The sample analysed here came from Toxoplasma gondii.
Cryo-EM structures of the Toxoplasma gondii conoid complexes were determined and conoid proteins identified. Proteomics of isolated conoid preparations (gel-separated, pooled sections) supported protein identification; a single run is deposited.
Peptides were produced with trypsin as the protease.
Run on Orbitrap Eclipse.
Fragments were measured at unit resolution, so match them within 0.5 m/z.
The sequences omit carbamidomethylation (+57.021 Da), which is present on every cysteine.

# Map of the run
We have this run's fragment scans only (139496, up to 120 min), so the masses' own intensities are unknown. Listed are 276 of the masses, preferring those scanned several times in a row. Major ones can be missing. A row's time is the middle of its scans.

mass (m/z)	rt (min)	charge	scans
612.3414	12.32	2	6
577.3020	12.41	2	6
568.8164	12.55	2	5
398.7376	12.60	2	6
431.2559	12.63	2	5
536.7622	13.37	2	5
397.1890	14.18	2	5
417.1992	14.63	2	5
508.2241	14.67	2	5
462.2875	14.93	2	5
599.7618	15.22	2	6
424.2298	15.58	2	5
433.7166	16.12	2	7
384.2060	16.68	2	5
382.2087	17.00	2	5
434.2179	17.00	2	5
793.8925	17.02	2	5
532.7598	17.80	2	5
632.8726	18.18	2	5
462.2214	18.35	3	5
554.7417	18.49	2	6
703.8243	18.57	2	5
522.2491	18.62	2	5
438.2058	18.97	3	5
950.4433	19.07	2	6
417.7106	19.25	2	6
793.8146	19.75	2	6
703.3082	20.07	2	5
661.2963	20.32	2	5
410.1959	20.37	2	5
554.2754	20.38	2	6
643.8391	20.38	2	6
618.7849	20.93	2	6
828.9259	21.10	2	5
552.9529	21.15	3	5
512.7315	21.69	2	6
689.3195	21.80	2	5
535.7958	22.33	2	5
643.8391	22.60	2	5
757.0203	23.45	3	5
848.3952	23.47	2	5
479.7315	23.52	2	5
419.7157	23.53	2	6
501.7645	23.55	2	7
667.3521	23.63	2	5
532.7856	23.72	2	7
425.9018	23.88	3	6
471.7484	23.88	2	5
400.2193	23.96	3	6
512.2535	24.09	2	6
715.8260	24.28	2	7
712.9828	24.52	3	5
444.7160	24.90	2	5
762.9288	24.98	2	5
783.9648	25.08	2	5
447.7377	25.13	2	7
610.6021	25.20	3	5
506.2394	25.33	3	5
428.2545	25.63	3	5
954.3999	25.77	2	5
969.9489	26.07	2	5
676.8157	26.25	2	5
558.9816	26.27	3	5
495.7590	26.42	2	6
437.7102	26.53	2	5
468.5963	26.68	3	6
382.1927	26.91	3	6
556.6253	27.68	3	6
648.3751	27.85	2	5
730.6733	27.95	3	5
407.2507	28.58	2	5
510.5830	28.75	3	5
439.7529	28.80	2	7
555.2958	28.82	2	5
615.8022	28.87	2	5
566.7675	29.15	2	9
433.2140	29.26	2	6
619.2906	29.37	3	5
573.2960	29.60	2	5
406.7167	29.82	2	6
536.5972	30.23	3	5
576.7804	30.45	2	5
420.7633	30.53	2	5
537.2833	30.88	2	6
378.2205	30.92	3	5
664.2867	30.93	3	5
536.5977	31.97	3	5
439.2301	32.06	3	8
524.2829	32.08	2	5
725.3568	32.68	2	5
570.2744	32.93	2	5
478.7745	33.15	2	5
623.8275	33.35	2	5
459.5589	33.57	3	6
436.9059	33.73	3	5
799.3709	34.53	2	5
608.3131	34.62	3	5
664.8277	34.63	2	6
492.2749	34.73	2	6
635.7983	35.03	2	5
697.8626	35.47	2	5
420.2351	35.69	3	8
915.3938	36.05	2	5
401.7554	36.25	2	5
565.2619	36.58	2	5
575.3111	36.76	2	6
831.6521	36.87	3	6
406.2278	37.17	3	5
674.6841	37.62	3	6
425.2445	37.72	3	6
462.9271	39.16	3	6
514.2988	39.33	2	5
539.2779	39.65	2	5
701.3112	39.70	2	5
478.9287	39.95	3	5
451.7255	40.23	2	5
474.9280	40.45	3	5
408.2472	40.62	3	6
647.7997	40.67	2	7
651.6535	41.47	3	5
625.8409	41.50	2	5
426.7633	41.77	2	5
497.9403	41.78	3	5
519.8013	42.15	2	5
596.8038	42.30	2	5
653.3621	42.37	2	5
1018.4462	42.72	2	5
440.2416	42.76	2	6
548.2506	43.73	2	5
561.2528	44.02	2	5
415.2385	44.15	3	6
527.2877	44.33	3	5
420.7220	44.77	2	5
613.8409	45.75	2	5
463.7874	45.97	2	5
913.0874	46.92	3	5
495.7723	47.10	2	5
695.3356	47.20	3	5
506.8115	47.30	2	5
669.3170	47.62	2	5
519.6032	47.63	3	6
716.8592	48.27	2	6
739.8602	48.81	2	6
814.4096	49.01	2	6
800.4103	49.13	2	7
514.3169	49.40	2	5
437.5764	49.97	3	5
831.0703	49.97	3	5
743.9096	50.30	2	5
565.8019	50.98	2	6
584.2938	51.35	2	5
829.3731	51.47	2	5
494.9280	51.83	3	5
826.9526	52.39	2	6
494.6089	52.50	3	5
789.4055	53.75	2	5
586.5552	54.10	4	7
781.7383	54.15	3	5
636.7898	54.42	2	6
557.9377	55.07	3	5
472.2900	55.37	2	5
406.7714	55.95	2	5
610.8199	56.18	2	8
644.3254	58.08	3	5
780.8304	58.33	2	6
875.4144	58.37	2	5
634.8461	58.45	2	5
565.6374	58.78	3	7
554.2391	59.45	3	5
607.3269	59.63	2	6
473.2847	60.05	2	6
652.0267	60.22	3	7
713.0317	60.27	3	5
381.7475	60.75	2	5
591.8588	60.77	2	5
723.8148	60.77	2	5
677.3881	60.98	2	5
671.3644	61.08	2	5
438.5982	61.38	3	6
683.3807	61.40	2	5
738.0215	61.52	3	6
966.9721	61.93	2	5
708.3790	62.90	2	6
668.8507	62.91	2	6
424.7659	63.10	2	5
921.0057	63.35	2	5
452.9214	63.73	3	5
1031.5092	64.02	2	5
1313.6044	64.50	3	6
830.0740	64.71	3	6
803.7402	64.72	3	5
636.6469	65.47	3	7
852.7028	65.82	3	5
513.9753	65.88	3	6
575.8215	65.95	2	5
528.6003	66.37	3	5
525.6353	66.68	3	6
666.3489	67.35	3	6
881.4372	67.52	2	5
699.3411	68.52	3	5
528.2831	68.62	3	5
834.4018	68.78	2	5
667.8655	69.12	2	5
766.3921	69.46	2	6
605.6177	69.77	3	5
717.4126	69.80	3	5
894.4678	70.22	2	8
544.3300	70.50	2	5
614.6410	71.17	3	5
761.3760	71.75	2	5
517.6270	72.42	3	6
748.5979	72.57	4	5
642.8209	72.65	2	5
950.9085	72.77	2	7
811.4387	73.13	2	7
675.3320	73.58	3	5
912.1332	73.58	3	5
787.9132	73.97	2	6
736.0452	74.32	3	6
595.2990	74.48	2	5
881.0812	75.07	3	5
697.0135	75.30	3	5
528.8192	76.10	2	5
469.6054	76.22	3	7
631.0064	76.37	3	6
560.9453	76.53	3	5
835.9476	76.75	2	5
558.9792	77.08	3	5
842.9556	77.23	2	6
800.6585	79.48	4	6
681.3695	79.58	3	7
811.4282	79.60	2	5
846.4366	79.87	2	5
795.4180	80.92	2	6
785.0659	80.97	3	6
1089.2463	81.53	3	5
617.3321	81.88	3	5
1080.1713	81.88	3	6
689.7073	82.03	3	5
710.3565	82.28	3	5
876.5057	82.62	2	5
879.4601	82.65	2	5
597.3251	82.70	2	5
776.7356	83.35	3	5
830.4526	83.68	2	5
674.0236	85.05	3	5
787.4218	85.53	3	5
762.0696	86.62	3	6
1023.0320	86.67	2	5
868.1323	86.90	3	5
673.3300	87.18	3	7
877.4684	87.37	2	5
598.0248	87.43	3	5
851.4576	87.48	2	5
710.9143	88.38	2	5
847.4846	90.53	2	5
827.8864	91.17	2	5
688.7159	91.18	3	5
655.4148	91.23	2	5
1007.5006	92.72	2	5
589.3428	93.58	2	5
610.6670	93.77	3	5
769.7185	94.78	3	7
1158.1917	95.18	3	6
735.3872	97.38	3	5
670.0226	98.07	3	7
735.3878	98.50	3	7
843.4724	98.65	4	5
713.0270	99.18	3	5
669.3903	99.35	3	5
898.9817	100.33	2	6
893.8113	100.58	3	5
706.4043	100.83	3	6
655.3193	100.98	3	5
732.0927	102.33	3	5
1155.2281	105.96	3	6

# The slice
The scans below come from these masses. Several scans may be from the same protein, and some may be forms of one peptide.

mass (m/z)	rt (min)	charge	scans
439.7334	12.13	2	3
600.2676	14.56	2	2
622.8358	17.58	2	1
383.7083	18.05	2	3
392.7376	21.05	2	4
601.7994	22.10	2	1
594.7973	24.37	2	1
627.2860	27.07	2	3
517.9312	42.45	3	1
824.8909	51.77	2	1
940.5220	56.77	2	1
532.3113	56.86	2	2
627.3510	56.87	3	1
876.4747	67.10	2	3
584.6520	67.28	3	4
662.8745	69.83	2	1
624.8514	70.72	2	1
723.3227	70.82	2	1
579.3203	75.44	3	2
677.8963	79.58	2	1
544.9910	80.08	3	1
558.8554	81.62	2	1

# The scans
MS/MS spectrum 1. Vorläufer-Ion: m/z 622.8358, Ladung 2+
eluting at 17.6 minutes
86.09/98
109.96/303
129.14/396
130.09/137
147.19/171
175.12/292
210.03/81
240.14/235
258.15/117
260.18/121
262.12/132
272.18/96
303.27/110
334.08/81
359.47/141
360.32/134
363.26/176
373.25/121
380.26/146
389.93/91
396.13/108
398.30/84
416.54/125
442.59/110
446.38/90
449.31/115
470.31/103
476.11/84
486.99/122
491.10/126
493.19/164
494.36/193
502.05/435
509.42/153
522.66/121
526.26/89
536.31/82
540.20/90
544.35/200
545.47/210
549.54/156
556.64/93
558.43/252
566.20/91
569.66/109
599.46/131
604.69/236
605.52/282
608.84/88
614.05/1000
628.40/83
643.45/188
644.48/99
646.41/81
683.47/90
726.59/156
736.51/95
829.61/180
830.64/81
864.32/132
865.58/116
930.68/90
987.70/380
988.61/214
ID: EIHEHPEILK
Assignment confidence: 0.99
Next best: none found
Peak identities: {"86.09": "imm L/I", "109.96": "imm H", "129.14": "y1-H2O", "147.19": "y1", "260.18": "y2", "373.25": "y3", "380.26": "b3", "502.05": "y8++", "509.42": "b4", "558.43": "y9++", "599.46": "y5", "614.05": "parent-H2O++", "628.40": "b5-H2O", "646.41": "b5", "736.51": "y6", "865.58": "y7"}

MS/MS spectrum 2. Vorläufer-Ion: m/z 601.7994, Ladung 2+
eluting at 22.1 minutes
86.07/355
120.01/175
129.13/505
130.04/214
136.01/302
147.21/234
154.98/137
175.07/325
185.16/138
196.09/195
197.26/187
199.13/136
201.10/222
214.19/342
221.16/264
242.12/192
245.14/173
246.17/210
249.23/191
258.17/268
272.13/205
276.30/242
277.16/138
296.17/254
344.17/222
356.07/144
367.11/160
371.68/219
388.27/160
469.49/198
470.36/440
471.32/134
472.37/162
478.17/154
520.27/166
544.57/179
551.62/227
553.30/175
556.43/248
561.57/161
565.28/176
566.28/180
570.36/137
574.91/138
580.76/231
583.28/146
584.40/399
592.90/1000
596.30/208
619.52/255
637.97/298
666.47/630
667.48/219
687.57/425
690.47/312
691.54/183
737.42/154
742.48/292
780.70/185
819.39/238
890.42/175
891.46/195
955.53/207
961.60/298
ID: QLAAEAVDEEK
Assignment confidence: 0.99
Next best: none found
Peak identities: {"86.07": "imm L/I", "129.13": "y1-H2O", "147.21": "y1", "214.19": "a2", "242.12": "b2", "276.30": "y2", "388.27": "y3-NH3", "520.27": "y4", "556.43": "a6", "584.40": "b6", "592.90": "parent-H2O++", "619.52": "y5", "666.47": "b7-NH3", "667.48": "b7-NH3 iso1", "690.47": "y6", "691.54": "y6 iso1", "819.39": "y7", "890.42": "y8", "961.60": "y9"}

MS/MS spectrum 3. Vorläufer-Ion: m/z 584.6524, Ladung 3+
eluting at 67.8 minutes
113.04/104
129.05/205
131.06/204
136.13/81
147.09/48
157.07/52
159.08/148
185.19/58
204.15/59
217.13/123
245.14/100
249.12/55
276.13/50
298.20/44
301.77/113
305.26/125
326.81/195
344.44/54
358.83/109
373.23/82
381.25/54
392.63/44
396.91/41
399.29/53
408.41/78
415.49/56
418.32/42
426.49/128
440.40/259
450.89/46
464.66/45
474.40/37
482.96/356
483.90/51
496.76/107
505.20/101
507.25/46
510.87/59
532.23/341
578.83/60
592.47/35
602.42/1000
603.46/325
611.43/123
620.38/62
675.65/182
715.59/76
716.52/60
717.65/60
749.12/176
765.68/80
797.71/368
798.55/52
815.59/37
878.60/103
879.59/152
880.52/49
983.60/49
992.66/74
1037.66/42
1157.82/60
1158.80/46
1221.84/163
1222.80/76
ID: GTPFKPVM(ox)YIPSITGK
Assignment confidence: 0.99
Next best: none found
Peak identities: {"129.05": "y1-H2O or b3++", "131.06": "a2", "136.13": "imm Y", "147.09": "y1", "159.08": "b2", "204.15": "y2", "301.77": "y6++", "305.26": "y3", "418.32": "y4", "505.20": "y5", "532.23": "y14+++", "578.83": "parent-H2O+++", "602.42": "y6", "603.46": "y6 iso1", "611.43": "y11++ or b6-NH3", "675.65": "y12++", "749.12": "y13++", "797.71": "y14++", "878.60": "y8", "1037.66": "b9", "1221.84": "y11", "1222.80": "y11 iso1"}

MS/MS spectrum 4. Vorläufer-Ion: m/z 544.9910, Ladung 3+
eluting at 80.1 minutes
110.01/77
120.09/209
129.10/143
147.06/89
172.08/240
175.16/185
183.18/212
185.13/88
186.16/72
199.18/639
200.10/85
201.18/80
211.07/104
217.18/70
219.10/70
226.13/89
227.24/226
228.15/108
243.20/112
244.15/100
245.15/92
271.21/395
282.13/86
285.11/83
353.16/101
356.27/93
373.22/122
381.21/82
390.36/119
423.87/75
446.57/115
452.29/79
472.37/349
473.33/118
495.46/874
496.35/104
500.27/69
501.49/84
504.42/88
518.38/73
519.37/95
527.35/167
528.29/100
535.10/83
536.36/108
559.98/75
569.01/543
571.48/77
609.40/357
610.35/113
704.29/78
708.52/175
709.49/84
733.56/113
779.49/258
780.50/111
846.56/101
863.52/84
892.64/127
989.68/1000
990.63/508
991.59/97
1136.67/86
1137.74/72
ID: LLGNVFPIAVHPLSR
Assignment confidence: 0.99
Next best: none found
Peak identities: {"110.01": "imm H", "120.09": "imm F", "175.16": "y1", "199.18": "a2", "227.24": "b2", "381.21": "b4-NH3 or y7-H2O++", "390.36": "y7++", "472.37": "y4", "473.33": "y4 iso1", "495.46": "y9++", "559.98": "y10-H2O++", "569.01": "y10++", "609.40": "y5", "610.35": "y5 iso1", "704.29": "y13++", "708.52": "y6", "709.49": "y6 iso1", "779.49": "y7", "780.50": "y7 iso1", "892.64": "y8", "989.68": "y9", "990.63": "y9 iso1", "1136.67": "y10", "1137.74": "y10 iso1"}

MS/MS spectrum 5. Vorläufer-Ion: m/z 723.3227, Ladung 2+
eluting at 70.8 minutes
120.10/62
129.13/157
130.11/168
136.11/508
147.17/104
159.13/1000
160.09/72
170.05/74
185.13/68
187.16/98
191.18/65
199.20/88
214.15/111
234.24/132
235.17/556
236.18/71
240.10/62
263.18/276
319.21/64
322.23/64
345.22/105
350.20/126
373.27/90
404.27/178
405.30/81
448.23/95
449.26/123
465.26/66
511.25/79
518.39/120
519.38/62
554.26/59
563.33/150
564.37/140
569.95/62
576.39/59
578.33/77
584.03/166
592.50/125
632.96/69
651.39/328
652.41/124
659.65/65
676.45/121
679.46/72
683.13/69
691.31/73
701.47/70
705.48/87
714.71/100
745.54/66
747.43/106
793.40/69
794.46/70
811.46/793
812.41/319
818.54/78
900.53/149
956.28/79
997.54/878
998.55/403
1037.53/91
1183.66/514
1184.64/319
ID: VYWWCSCGLSK
Assignment confidence: 0.99
Next best: none found
Peak identities: {"129.13": "y1-H2O", "130.11": "y1-NH3", "136.11": "imm Y", "147.17": "y1", "159.13": "imm W", "234.24": "y2", "235.17": "a2", "263.18": "b2", "404.27": "y4", "449.26": "b3", "564.37": "y5", "592.50": "y9++", "651.39": "y6", "652.41": "y6 iso1", "714.71": "parent-H2O++", "793.40": "y7-H2O", "794.46": "y7-NH3", "811.46": "y7", "812.41": "y7 iso1", "997.54": "y8", "998.55": "y8 iso1", "1183.66": "y9", "1184.64": "y9 iso1"}

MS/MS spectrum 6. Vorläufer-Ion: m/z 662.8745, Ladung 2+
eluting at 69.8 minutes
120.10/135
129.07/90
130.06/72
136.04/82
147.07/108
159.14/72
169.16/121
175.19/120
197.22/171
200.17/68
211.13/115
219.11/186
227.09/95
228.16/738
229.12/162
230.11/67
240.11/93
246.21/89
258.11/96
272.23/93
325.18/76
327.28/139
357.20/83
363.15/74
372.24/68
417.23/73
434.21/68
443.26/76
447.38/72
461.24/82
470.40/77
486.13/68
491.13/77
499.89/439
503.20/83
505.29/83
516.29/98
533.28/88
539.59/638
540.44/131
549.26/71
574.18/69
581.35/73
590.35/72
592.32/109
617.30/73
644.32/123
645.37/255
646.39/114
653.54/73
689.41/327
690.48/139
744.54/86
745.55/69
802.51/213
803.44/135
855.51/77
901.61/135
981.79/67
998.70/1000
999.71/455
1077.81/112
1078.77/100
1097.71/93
ID: INVPVLGVCTPR
Assignment confidence: 0.99
Next best: none found
Peak identities: {"175.19": "y1", "200.17": "a2", "211.13": "b2-NH3", "228.16": "b2", "272.23": "y2", "327.28": "b3", "499.89": "y9++", "505.29": "b5-H2O", "516.29": "y4-NH3", "533.28": "y4", "689.41": "y6", "690.48": "y6 iso1", "802.51": "y7", "803.44": "y7 iso1", "901.61": "y8", "998.70": "y9", "999.71": "y9 iso1", "1097.71": "y10"}

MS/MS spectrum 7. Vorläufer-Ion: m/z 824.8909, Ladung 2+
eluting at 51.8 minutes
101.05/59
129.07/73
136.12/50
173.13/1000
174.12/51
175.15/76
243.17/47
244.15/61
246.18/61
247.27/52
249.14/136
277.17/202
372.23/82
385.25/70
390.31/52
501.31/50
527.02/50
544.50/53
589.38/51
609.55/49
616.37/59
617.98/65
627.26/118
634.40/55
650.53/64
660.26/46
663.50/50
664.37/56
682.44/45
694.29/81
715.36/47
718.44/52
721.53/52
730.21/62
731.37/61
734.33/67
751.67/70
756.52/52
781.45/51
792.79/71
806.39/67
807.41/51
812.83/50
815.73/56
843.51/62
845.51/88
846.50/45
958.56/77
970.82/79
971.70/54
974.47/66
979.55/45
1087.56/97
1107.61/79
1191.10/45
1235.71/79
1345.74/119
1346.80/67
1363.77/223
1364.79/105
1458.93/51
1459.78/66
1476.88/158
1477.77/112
ID: EFLEDSEEQKQIPG
Assignment confidence: 0.99
Next best: none found
Peak identities: {"173.13": "y2", "249.14": "a2", "277.17": "b2", "372.23": "b3-H2O", "390.31": "b3", "501.31": "b4-H2O", "616.37": "b5-H2O", "634.40": "b5", "721.53": "b6", "979.55": "b8", "1107.61": "b9", "1235.71": "b10", "1345.74": "b11-H2O", "1363.77": "b11", "1364.79": "b11 iso1", "1458.93": "b12-H2O", "1459.78": "b12-NH3", "1476.88": "b12", "1477.77": "b12 iso1"}

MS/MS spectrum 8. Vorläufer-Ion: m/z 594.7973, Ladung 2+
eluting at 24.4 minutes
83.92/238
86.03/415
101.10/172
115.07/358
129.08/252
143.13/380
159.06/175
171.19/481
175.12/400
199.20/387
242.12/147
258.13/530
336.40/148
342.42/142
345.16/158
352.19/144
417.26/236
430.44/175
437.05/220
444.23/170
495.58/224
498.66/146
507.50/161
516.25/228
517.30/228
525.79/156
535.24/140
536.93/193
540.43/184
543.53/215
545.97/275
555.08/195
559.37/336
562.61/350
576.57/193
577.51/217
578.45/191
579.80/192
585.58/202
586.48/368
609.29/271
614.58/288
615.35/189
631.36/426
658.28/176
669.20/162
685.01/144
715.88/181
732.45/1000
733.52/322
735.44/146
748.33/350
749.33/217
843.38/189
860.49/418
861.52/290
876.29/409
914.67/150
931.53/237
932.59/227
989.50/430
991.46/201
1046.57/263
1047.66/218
ID: AADAQTDVLER
Assignment confidence: 0.99
Next best: none found
Peak identities: {"86.03": "imm L/I", "115.07": "a2", "143.13": "b2", "175.12": "y1", "258.13": "b3", "417.26": "y3", "516.25": "y4", "559.37": "y10++", "631.36": "y5", "732.45": "y6", "733.52": "y6 iso1", "860.49": "y7", "861.52": "y7 iso1", "931.53": "y8", "1046.57": "y9", "1047.66": "y9 iso1"}

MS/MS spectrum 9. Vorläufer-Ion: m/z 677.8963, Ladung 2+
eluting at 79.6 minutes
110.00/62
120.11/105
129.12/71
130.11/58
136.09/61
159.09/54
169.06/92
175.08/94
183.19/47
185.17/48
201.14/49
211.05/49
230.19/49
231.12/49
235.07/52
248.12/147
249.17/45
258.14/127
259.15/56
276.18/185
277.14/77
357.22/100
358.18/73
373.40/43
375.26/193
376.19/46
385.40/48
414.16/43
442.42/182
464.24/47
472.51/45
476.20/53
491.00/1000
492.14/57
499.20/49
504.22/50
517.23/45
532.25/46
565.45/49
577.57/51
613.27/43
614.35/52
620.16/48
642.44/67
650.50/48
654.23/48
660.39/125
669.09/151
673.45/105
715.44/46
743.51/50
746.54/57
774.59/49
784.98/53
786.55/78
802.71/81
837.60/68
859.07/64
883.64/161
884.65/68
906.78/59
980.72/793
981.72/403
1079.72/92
ID: QFVPPLGSLQLR
Assignment confidence: 0.99
Next best: none found
Peak identities: {"120.11": "imm F", "175.08": "y1", "248.12": "a2", "258.14": "b2-H2O", "276.18": "b2", "357.22": "b3-H2O", "375.26": "b3", "376.19": "b3 iso1", "442.42": "y8++", "491.00": "y9++", "669.09": "parent-H2O++", "673.45": "y6", "786.55": "y7", "883.64": "y8", "884.65": "y8 iso1", "980.72": "y9", "981.72": "y9 iso1", "1079.72": "y10"}

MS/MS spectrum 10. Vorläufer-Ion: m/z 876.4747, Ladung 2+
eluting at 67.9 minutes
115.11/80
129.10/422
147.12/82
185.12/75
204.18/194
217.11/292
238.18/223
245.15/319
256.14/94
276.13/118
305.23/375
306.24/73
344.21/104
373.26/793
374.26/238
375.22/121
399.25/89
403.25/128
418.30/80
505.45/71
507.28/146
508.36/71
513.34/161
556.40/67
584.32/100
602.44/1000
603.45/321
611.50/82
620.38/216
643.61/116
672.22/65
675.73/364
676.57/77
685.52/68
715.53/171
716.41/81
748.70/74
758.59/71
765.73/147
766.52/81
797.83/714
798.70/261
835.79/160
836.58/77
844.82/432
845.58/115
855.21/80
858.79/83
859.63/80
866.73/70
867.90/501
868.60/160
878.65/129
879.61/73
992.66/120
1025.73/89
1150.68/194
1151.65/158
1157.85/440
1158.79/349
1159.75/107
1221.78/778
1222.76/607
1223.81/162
Same neutral mass as scan 3, at another charge and at about the same time. Shared peaks include scan 3's y3, y4, y5, y6, y8, y11, y12++ and y14++.
ID: GTPFKPVM(ox)YIPSITGK
Assignment confidence: 0.99
Next best: none found
Peak identities: {"129.10": "y1-H2O", "147.12": "y1", "204.18": "y2", "238.18": "b3-H2O", "256.14": "b3", "305.23": "y3", "403.25": "b4", "418.30": "y4", "505.45": "y5", "513.34": "b5-H2O", "584.32": "y6-H2O", "602.44": "y6", "603.45": "y6 iso1", "611.50": "y11++ or b6-NH3", "675.73": "y12++", "715.53": "y7", "716.41": "y7 iso1", "797.83": "y14++", "867.90": "parent-H2O++", "878.65": "y8", "879.61": "y8 iso1", "1025.73": "y9", "1150.68": "b10", "1151.65": "b10 iso1", "1221.78": "y11", "1222.76": "y11 iso1"}

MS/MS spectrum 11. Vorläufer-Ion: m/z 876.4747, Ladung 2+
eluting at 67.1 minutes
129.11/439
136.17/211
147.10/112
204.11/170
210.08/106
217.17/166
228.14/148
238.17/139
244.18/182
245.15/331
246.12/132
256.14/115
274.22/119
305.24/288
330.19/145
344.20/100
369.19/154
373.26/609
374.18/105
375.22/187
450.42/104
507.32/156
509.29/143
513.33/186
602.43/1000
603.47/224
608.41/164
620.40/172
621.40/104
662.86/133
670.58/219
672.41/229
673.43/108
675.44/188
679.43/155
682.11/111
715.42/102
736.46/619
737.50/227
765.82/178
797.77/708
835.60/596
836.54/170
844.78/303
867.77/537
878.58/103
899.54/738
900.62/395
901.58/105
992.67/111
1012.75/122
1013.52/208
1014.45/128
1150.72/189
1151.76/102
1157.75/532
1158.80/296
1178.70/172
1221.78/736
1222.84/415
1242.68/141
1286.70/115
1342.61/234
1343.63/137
Same precursor as scan 10. Recurring here: that scan's y2, y3, y6, y7, y8, y11, y12++ and y14++.
ID: GTPFKPVM(ox)YIPSITGK
Assignment confidence: 0.99
Next best: none found
Peak identities: {"129.11": "y1-H2O", "136.17": "imm Y", "147.10": "y1", "204.11": "y2", "228.14": "a3", "238.17": "b3-H2O", "256.14": "b3", "305.24": "y3", "375.22": "a4", "513.33": "b5-H2O or y9++", "602.43": "y6", "603.47": "y6 iso1", "675.44": "y12++", "715.42": "y7", "797.77": "y14++", "867.77": "parent-H2O++", "878.58": "y8", "1150.72": "b10", "1151.76": "b10 iso1", "1221.78": "y11", "1222.84": "y11 iso1"}

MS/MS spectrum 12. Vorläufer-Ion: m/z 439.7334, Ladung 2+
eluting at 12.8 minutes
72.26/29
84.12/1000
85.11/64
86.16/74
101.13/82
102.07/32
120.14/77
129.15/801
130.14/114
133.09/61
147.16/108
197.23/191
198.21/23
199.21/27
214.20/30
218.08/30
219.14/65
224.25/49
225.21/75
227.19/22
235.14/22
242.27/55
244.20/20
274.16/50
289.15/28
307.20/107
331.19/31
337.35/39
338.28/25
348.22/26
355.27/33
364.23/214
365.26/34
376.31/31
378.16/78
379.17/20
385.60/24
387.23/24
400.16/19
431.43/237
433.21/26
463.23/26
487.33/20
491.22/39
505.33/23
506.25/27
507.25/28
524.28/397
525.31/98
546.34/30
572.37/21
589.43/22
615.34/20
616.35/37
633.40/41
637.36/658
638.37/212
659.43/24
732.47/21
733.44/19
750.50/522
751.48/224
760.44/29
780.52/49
ID: KLLCGCK
Assignment confidence: 0.99
Next best: none found
Peak identities: {"86.16": "imm L/I", "101.13": "a1", "129.15": "y1-H2O", "147.16": "y1", "214.20": "a2", "224.25": "b2-H2O", "225.21": "b2-NH3", "242.27": "b2", "307.20": "y2", "337.35": "b3-H2O", "355.27": "b3", "364.23": "y3", "365.26": "y3 iso1", "506.25": "y4-H2O", "507.25": "y4-NH3", "524.28": "y4", "525.31": "y4 iso1", "572.37": "b5", "637.36": "y5", "638.37": "y5 iso1", "732.47": "b6", "750.50": "y6", "751.48": "y6 iso1"}

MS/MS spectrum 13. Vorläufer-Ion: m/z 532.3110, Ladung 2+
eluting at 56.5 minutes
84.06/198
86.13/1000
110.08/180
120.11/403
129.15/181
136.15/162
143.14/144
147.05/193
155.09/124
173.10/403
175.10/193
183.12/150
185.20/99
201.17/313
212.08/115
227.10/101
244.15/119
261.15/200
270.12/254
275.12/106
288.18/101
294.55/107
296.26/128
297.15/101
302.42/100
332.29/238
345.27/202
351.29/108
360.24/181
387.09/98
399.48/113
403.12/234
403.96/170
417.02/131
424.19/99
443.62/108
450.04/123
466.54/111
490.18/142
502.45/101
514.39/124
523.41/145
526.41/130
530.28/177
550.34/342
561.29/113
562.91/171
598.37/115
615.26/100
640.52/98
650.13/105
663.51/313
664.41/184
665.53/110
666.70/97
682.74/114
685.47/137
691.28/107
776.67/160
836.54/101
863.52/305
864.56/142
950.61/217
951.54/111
ID: LSSLLFAANK
Assignment confidence: 0.99
Next best: none found
Peak identities: {"120.11": "imm F", "129.15": "y1-H2O", "147.05": "y1", "173.10": "a2", "183.12": "b2-H2O", "201.17": "b2", "244.15": "y2-NH3", "261.15": "y2", "270.12": "b3-H2O", "288.18": "b3", "332.29": "y3 or y6++", "514.39": "b5", "523.41": "parent-H2O++", "550.34": "y5", "663.51": "y6", "863.52": "y8", "864.56": "y8 iso1", "950.61": "y9", "951.54": "y9 iso1"}

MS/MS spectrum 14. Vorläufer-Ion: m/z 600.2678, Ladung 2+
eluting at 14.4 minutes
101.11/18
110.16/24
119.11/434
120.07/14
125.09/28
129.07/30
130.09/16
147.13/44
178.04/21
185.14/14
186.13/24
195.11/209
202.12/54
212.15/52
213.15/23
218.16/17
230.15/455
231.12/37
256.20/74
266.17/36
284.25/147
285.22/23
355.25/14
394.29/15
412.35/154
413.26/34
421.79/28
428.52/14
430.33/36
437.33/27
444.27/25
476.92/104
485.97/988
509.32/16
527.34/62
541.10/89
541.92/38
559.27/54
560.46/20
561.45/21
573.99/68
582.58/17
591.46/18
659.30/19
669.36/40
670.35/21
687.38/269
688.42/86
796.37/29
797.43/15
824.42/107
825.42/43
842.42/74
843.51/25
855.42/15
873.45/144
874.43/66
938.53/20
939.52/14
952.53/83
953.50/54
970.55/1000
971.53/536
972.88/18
ID: TQPWCDGAHK
Assignment confidence: 0.99
Next best: none found
Peak identities: {"110.16": "imm H", "147.13": "y1", "202.12": "a2", "212.15": "b2-H2O", "230.15": "b2", "266.17": "y2-H2O", "284.25": "y2", "355.25": "y3", "412.35": "y4", "413.26": "y4 iso1", "437.33": "y7++", "476.92": "y8-H2O++", "485.97": "y8++", "509.32": "y5-H2O", "527.34": "y5", "541.10": "y9-H2O++", "669.36": "y6-H2O", "687.38": "y6", "688.42": "y6 iso1", "855.42": "y7-H2O", "873.45": "y7", "874.43": "y7 iso1", "952.53": "y8-H2O", "970.55": "y8", "971.53": "y8 iso1"}

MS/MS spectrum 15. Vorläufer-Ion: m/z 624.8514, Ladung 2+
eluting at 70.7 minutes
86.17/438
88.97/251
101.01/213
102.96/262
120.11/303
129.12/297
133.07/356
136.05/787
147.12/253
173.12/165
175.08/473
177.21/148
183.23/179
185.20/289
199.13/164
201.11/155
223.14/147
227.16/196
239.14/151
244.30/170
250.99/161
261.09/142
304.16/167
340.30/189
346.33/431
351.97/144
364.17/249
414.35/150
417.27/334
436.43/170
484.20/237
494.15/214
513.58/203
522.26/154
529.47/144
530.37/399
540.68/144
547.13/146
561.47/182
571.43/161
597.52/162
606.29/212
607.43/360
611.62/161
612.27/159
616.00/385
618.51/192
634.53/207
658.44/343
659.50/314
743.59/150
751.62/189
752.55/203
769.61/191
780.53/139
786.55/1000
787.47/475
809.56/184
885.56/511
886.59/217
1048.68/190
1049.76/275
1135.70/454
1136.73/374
ID: ISYVQQLLER
Assignment confidence: 0.99
Next best: none found
Peak identities: {"136.05": "imm Y", "173.12": "a2", "175.08": "y1", "183.23": "b2-H2O", "201.11": "b2", "304.16": "y2", "364.17": "b3", "417.27": "y3", "530.37": "y4", "616.00": "parent-H2O++", "658.44": "y5", "786.55": "y6", "787.47": "y6 iso1", "885.56": "y7", "886.59": "y7 iso1", "1048.68": "y8", "1135.70": "y9", "1136.73": "y9 iso1"}

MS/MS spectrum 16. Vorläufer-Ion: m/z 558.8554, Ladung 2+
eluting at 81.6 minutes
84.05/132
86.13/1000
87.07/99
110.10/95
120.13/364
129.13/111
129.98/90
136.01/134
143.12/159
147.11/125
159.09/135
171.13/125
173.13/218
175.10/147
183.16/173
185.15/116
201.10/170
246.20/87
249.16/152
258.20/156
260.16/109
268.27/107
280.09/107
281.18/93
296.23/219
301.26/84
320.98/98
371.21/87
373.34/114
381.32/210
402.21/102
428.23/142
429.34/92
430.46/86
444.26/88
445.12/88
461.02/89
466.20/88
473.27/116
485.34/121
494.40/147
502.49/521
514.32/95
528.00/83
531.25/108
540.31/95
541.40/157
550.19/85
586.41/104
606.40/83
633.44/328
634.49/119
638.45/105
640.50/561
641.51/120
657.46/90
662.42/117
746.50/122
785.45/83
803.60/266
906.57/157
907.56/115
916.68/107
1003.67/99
ID: LSLYPAVLLK
Assignment confidence: 0.99
Next best: none found
Peak identities: {"129.13": "y1-H2O", "136.01": "imm Y", "147.11": "y1", "173.13": "a2", "183.16": "b2-H2O", "201.10": "b2", "260.16": "y2", "296.23": "b3-H2O", "320.98": "y6++", "373.34": "y3", "502.49": "y9++", "550.19": "parent-H2O++", "640.50": "y6", "641.51": "y6 iso1", "803.60": "y7", "916.68": "y8", "1003.67": "y9"}

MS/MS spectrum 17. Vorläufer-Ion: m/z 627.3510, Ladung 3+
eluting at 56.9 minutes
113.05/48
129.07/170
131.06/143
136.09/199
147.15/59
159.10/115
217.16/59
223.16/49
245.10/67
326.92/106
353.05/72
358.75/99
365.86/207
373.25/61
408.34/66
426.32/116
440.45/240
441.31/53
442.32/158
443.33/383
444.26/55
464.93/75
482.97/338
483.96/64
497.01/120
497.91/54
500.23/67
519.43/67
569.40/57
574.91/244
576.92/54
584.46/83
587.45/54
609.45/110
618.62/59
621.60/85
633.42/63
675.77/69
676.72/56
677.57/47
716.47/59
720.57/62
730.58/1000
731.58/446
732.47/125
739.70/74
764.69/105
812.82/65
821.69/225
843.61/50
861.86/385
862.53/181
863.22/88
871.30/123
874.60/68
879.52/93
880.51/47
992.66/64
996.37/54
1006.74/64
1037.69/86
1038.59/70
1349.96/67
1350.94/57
Compared with scan 3, the neutral mass is about 128.10 Da heavier. The peaks in common include that scan's b2, b9 and y1. Shifted by that mass, divided by the ion's charge: scan 3's y5 to 633.42 (y6 here), y6 to 730.58 (y7 here), y6++ to 365.86 (y7++ here), y8 to 1006.74 (y9 here), y12++ to 739.70 (y13++ here).
ID: GTPFKPVM(ox)YIPSITGKK
Assignment confidence: 0.99
Next best: none found
Peak identities: {"131.06": "a2", "136.09": "imm Y", "147.15": "y1", "159.10": "b2", "217.16": "y4++", "365.86": "y7++", "519.43": "b9++", "574.91": "y15+++", "621.60": "parent-H2O+++", "633.42": "y6", "730.58": "y7", "731.58": "y7 iso1", "739.70": "y13++", "812.82": "y14++", "843.61": "y8", "861.86": "y15++", "874.60": "b8", "1006.74": "y9", "1037.69": "b9", "1038.59": "b9 iso1"}

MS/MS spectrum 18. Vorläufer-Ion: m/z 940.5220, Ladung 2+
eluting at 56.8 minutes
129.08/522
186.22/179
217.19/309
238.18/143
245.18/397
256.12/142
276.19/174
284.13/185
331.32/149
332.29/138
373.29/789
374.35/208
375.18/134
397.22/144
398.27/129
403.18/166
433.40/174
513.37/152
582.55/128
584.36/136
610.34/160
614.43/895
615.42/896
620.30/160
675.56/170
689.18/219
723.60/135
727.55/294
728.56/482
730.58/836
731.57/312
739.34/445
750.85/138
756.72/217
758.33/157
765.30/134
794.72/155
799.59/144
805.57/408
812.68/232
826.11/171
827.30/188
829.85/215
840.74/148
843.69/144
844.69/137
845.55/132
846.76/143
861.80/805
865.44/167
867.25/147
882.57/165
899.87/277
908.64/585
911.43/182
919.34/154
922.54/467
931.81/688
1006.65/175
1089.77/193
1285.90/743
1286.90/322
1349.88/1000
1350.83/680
Same neutral mass as scan 17, at another charge and at about the same time. Shared peaks include that scan's y7, y8, y9, y13++ and y15++.
ID: GTPFKPVM(ox)YIPSITGKK
Assignment confidence: 0.99
Next best: none found
Peak identities: {"129.08": "y1-H2O", "238.18": "b3-H2O", "256.12": "b3", "403.18": "b4", "433.40": "y4", "513.37": "b5-H2O", "610.34": "b6-H2O", "675.56": "y12++", "727.55": "b7", "730.58": "y7", "731.57": "y7 iso1", "739.34": "y13++", "843.69": "y8", "861.80": "y15++", "931.81": "parent-H2O++", "1006.65": "y9", "1349.88": "y12", "1350.83": "y12 iso1"}

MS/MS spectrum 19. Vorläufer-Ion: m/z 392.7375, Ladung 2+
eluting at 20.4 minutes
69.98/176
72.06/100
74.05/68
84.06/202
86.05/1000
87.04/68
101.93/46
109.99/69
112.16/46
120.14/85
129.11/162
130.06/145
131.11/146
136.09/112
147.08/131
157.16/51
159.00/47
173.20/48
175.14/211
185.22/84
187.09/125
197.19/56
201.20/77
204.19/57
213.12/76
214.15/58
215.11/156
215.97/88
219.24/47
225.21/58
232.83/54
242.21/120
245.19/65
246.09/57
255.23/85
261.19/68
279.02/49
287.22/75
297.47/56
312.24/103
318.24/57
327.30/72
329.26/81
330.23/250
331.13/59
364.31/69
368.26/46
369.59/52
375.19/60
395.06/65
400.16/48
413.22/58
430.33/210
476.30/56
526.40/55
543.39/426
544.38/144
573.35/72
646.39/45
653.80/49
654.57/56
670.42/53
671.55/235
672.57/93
ID: not identified

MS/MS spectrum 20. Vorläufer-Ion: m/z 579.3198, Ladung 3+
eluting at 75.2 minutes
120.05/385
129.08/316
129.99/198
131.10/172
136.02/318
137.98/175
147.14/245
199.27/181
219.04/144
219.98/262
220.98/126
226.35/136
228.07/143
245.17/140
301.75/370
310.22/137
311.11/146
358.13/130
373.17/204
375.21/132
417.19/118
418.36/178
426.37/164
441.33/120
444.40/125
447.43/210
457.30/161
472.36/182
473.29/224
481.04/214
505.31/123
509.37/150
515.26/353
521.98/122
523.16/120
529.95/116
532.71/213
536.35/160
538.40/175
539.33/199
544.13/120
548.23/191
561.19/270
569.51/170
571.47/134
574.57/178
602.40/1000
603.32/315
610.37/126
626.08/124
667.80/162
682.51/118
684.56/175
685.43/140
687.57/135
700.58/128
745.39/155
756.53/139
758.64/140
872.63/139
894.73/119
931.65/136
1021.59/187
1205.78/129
Against scan 10, this peptide measures about 16.00 Da lighter. Recurring here: scan 10's y1, y4 and y6. Shifted by that mass, divided by the ion's charge: that scan's y11 to 1205.78, y12++ to 667.80.
ID: GTPFKPVMYIPSITGK
Assignment confidence: 0.90
Next best: none found
Peak identities: {"120.05": "imm F", "129.08": "y1-H2O", "136.02": "imm Y", "147.14": "y1", "301.75": "y6++", "418.36": "y4", "505.31": "y5 or y9++", "602.40": "y6", "603.32": "y6 iso1", "610.37": "b6-H2O", "667.80": "y12++", "1021.59": "b9", "1205.78": "y11"}

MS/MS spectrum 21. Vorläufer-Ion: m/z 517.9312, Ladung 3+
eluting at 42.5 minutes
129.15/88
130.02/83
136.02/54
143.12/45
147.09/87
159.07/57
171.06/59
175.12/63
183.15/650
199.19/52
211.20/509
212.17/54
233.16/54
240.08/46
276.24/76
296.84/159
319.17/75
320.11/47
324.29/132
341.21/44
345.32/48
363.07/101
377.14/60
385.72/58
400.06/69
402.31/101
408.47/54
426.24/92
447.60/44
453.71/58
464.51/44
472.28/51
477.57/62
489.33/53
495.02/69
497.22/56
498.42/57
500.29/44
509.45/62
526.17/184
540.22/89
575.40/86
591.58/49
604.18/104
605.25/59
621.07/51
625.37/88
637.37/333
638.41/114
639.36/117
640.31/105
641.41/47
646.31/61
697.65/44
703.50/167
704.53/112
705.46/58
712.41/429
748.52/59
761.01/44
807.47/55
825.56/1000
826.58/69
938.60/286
ID: unidentified

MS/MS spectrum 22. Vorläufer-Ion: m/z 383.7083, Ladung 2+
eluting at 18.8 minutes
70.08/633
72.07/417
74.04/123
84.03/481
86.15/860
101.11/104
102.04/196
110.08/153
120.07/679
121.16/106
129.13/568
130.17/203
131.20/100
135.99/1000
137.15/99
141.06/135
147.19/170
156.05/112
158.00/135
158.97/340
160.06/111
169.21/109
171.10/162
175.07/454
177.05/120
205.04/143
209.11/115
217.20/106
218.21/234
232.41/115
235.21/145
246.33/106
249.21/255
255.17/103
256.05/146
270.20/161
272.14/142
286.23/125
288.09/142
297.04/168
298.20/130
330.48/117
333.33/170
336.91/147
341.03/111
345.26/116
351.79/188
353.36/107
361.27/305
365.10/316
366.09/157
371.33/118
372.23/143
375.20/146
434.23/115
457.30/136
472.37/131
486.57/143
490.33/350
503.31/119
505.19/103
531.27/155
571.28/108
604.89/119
ID: not identified

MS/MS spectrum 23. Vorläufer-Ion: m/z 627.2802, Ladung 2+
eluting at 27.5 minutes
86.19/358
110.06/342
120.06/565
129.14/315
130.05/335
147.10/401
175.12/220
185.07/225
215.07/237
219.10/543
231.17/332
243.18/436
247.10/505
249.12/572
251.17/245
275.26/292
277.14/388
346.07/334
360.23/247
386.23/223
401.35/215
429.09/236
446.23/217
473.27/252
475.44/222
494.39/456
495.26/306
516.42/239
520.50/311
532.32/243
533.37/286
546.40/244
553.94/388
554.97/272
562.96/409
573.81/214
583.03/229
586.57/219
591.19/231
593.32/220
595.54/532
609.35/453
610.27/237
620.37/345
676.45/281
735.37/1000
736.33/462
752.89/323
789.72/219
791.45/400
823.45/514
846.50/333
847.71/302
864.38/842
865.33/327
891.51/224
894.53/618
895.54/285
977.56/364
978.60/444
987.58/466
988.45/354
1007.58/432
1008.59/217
ID: EFLEDSEEQK
Assignment confidence: 0.99
Next best: none found
Peak identities: {"86.19": "imm L/I", "120.06": "imm F", "129.14": "y1-H2O", "147.10": "y1", "249.12": "a2", "275.26": "y2", "277.14": "b2", "386.23": "y3-H2O", "533.37": "y4", "562.96": "y9++", "620.37": "y5", "735.37": "y6", "736.33": "y6 iso1", "864.38": "y7", "865.33": "y7 iso1", "977.56": "y8"}

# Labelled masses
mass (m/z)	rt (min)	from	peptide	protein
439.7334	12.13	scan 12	KLLCGCK	Zinc finger CDGSH-type domain-containing protein (A0A125YQF2)
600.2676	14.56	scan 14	TQPWCDGAHK	Zinc finger CDGSH-type domain-containing protein (A0A125YQF2)
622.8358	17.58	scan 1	EIHEHPEILK	Uncharacterized protein (A0A125YPC1)
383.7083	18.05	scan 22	unknown	-
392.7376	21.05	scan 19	unknown	-
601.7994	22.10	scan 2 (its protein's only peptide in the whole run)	QLAAEAVDEEK	Structural maintenance of chromosomes protein (S8GK01) (rests on one peptide)
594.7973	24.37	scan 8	AADAQTDVLER	Phosphatidylinositol transfer protein (S8EWX9)
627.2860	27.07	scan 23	EFLEDSEEQK	Uncharacterized protein (A0A125YPC1)
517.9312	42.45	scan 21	unknown	-
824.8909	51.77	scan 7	EFLEDSEEQKQIPG	Uncharacterized protein (A0A125YPC1)
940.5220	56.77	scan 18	GTPFKPVM(ox)YIPSITGKK	Zinc finger CDGSH-type domain-containing protein (A0A125YQF2)
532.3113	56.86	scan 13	LSSLLFAANK	Phosphatidylinositol transfer protein (S8EWX9)
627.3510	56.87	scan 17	GTPFKPVM(ox)YIPSITGKK	Zinc finger CDGSH-type domain-containing protein (A0A125YQF2)
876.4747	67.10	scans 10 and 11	GTPFKPVM(ox)YIPSITGK	Zinc finger CDGSH-type domain-containing protein (A0A125YQF2)
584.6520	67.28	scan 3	GTPFKPVM(ox)YIPSITGK	Zinc finger CDGSH-type domain-containing protein (A0A125YQF2)
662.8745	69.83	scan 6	INVPVLGVCTPR	Uncharacterized protein (A0A125YPC1)
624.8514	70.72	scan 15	ISYVQQLLER	Uncharacterized protein (S8F9B1)
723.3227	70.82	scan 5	VYWWCSCGLSK	Zinc finger CDGSH-type domain-containing protein (A0A125YQF2)
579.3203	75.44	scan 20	GTPFKPVMYIPSITGK	Zinc finger CDGSH-type domain-containing protein (A0A125YQF2)
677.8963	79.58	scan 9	QFVPPLGSLQLR	Uncharacterized protein (S8F9B1)
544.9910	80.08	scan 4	LLGNVFPIAVHPLSR	Phosphatidylinositol transfer protein (S8EWX9)
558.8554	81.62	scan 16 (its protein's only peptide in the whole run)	LSLYPAVLLK	GTF2H4 (rests on one peptide)

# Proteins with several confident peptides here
- Scans 1, 6, 7 and 23: 4 peptides of Uncharacterized protein (TGME49_233170, A0A125YPC1). These scans cover residues 102-123 and 147-160 of its 160 residues.
- Scans 3, 5, 10, 11, 12, 14, 17, 18 and 20: 5 peptides of Zinc finger CDGSH-type domain-containing protein (TGME49_254030, A0A125YQF2). These scans cover residues 30-73 of its 118 residues.
- Scans 4, 8 and 13: 3 peptides of Phosphatidylinositol transfer protein (TGME49_289570, S8EWX9). These scans cover residues 1293-1302, 1322-1336 and 1638-1648 of its 1912 residues.
- Scans 9 and 15: 2 peptides of Uncharacterized protein (TGME49_202440, S8F9B1). These scans cover residues 123-134 and 215-224 of its 281 residues.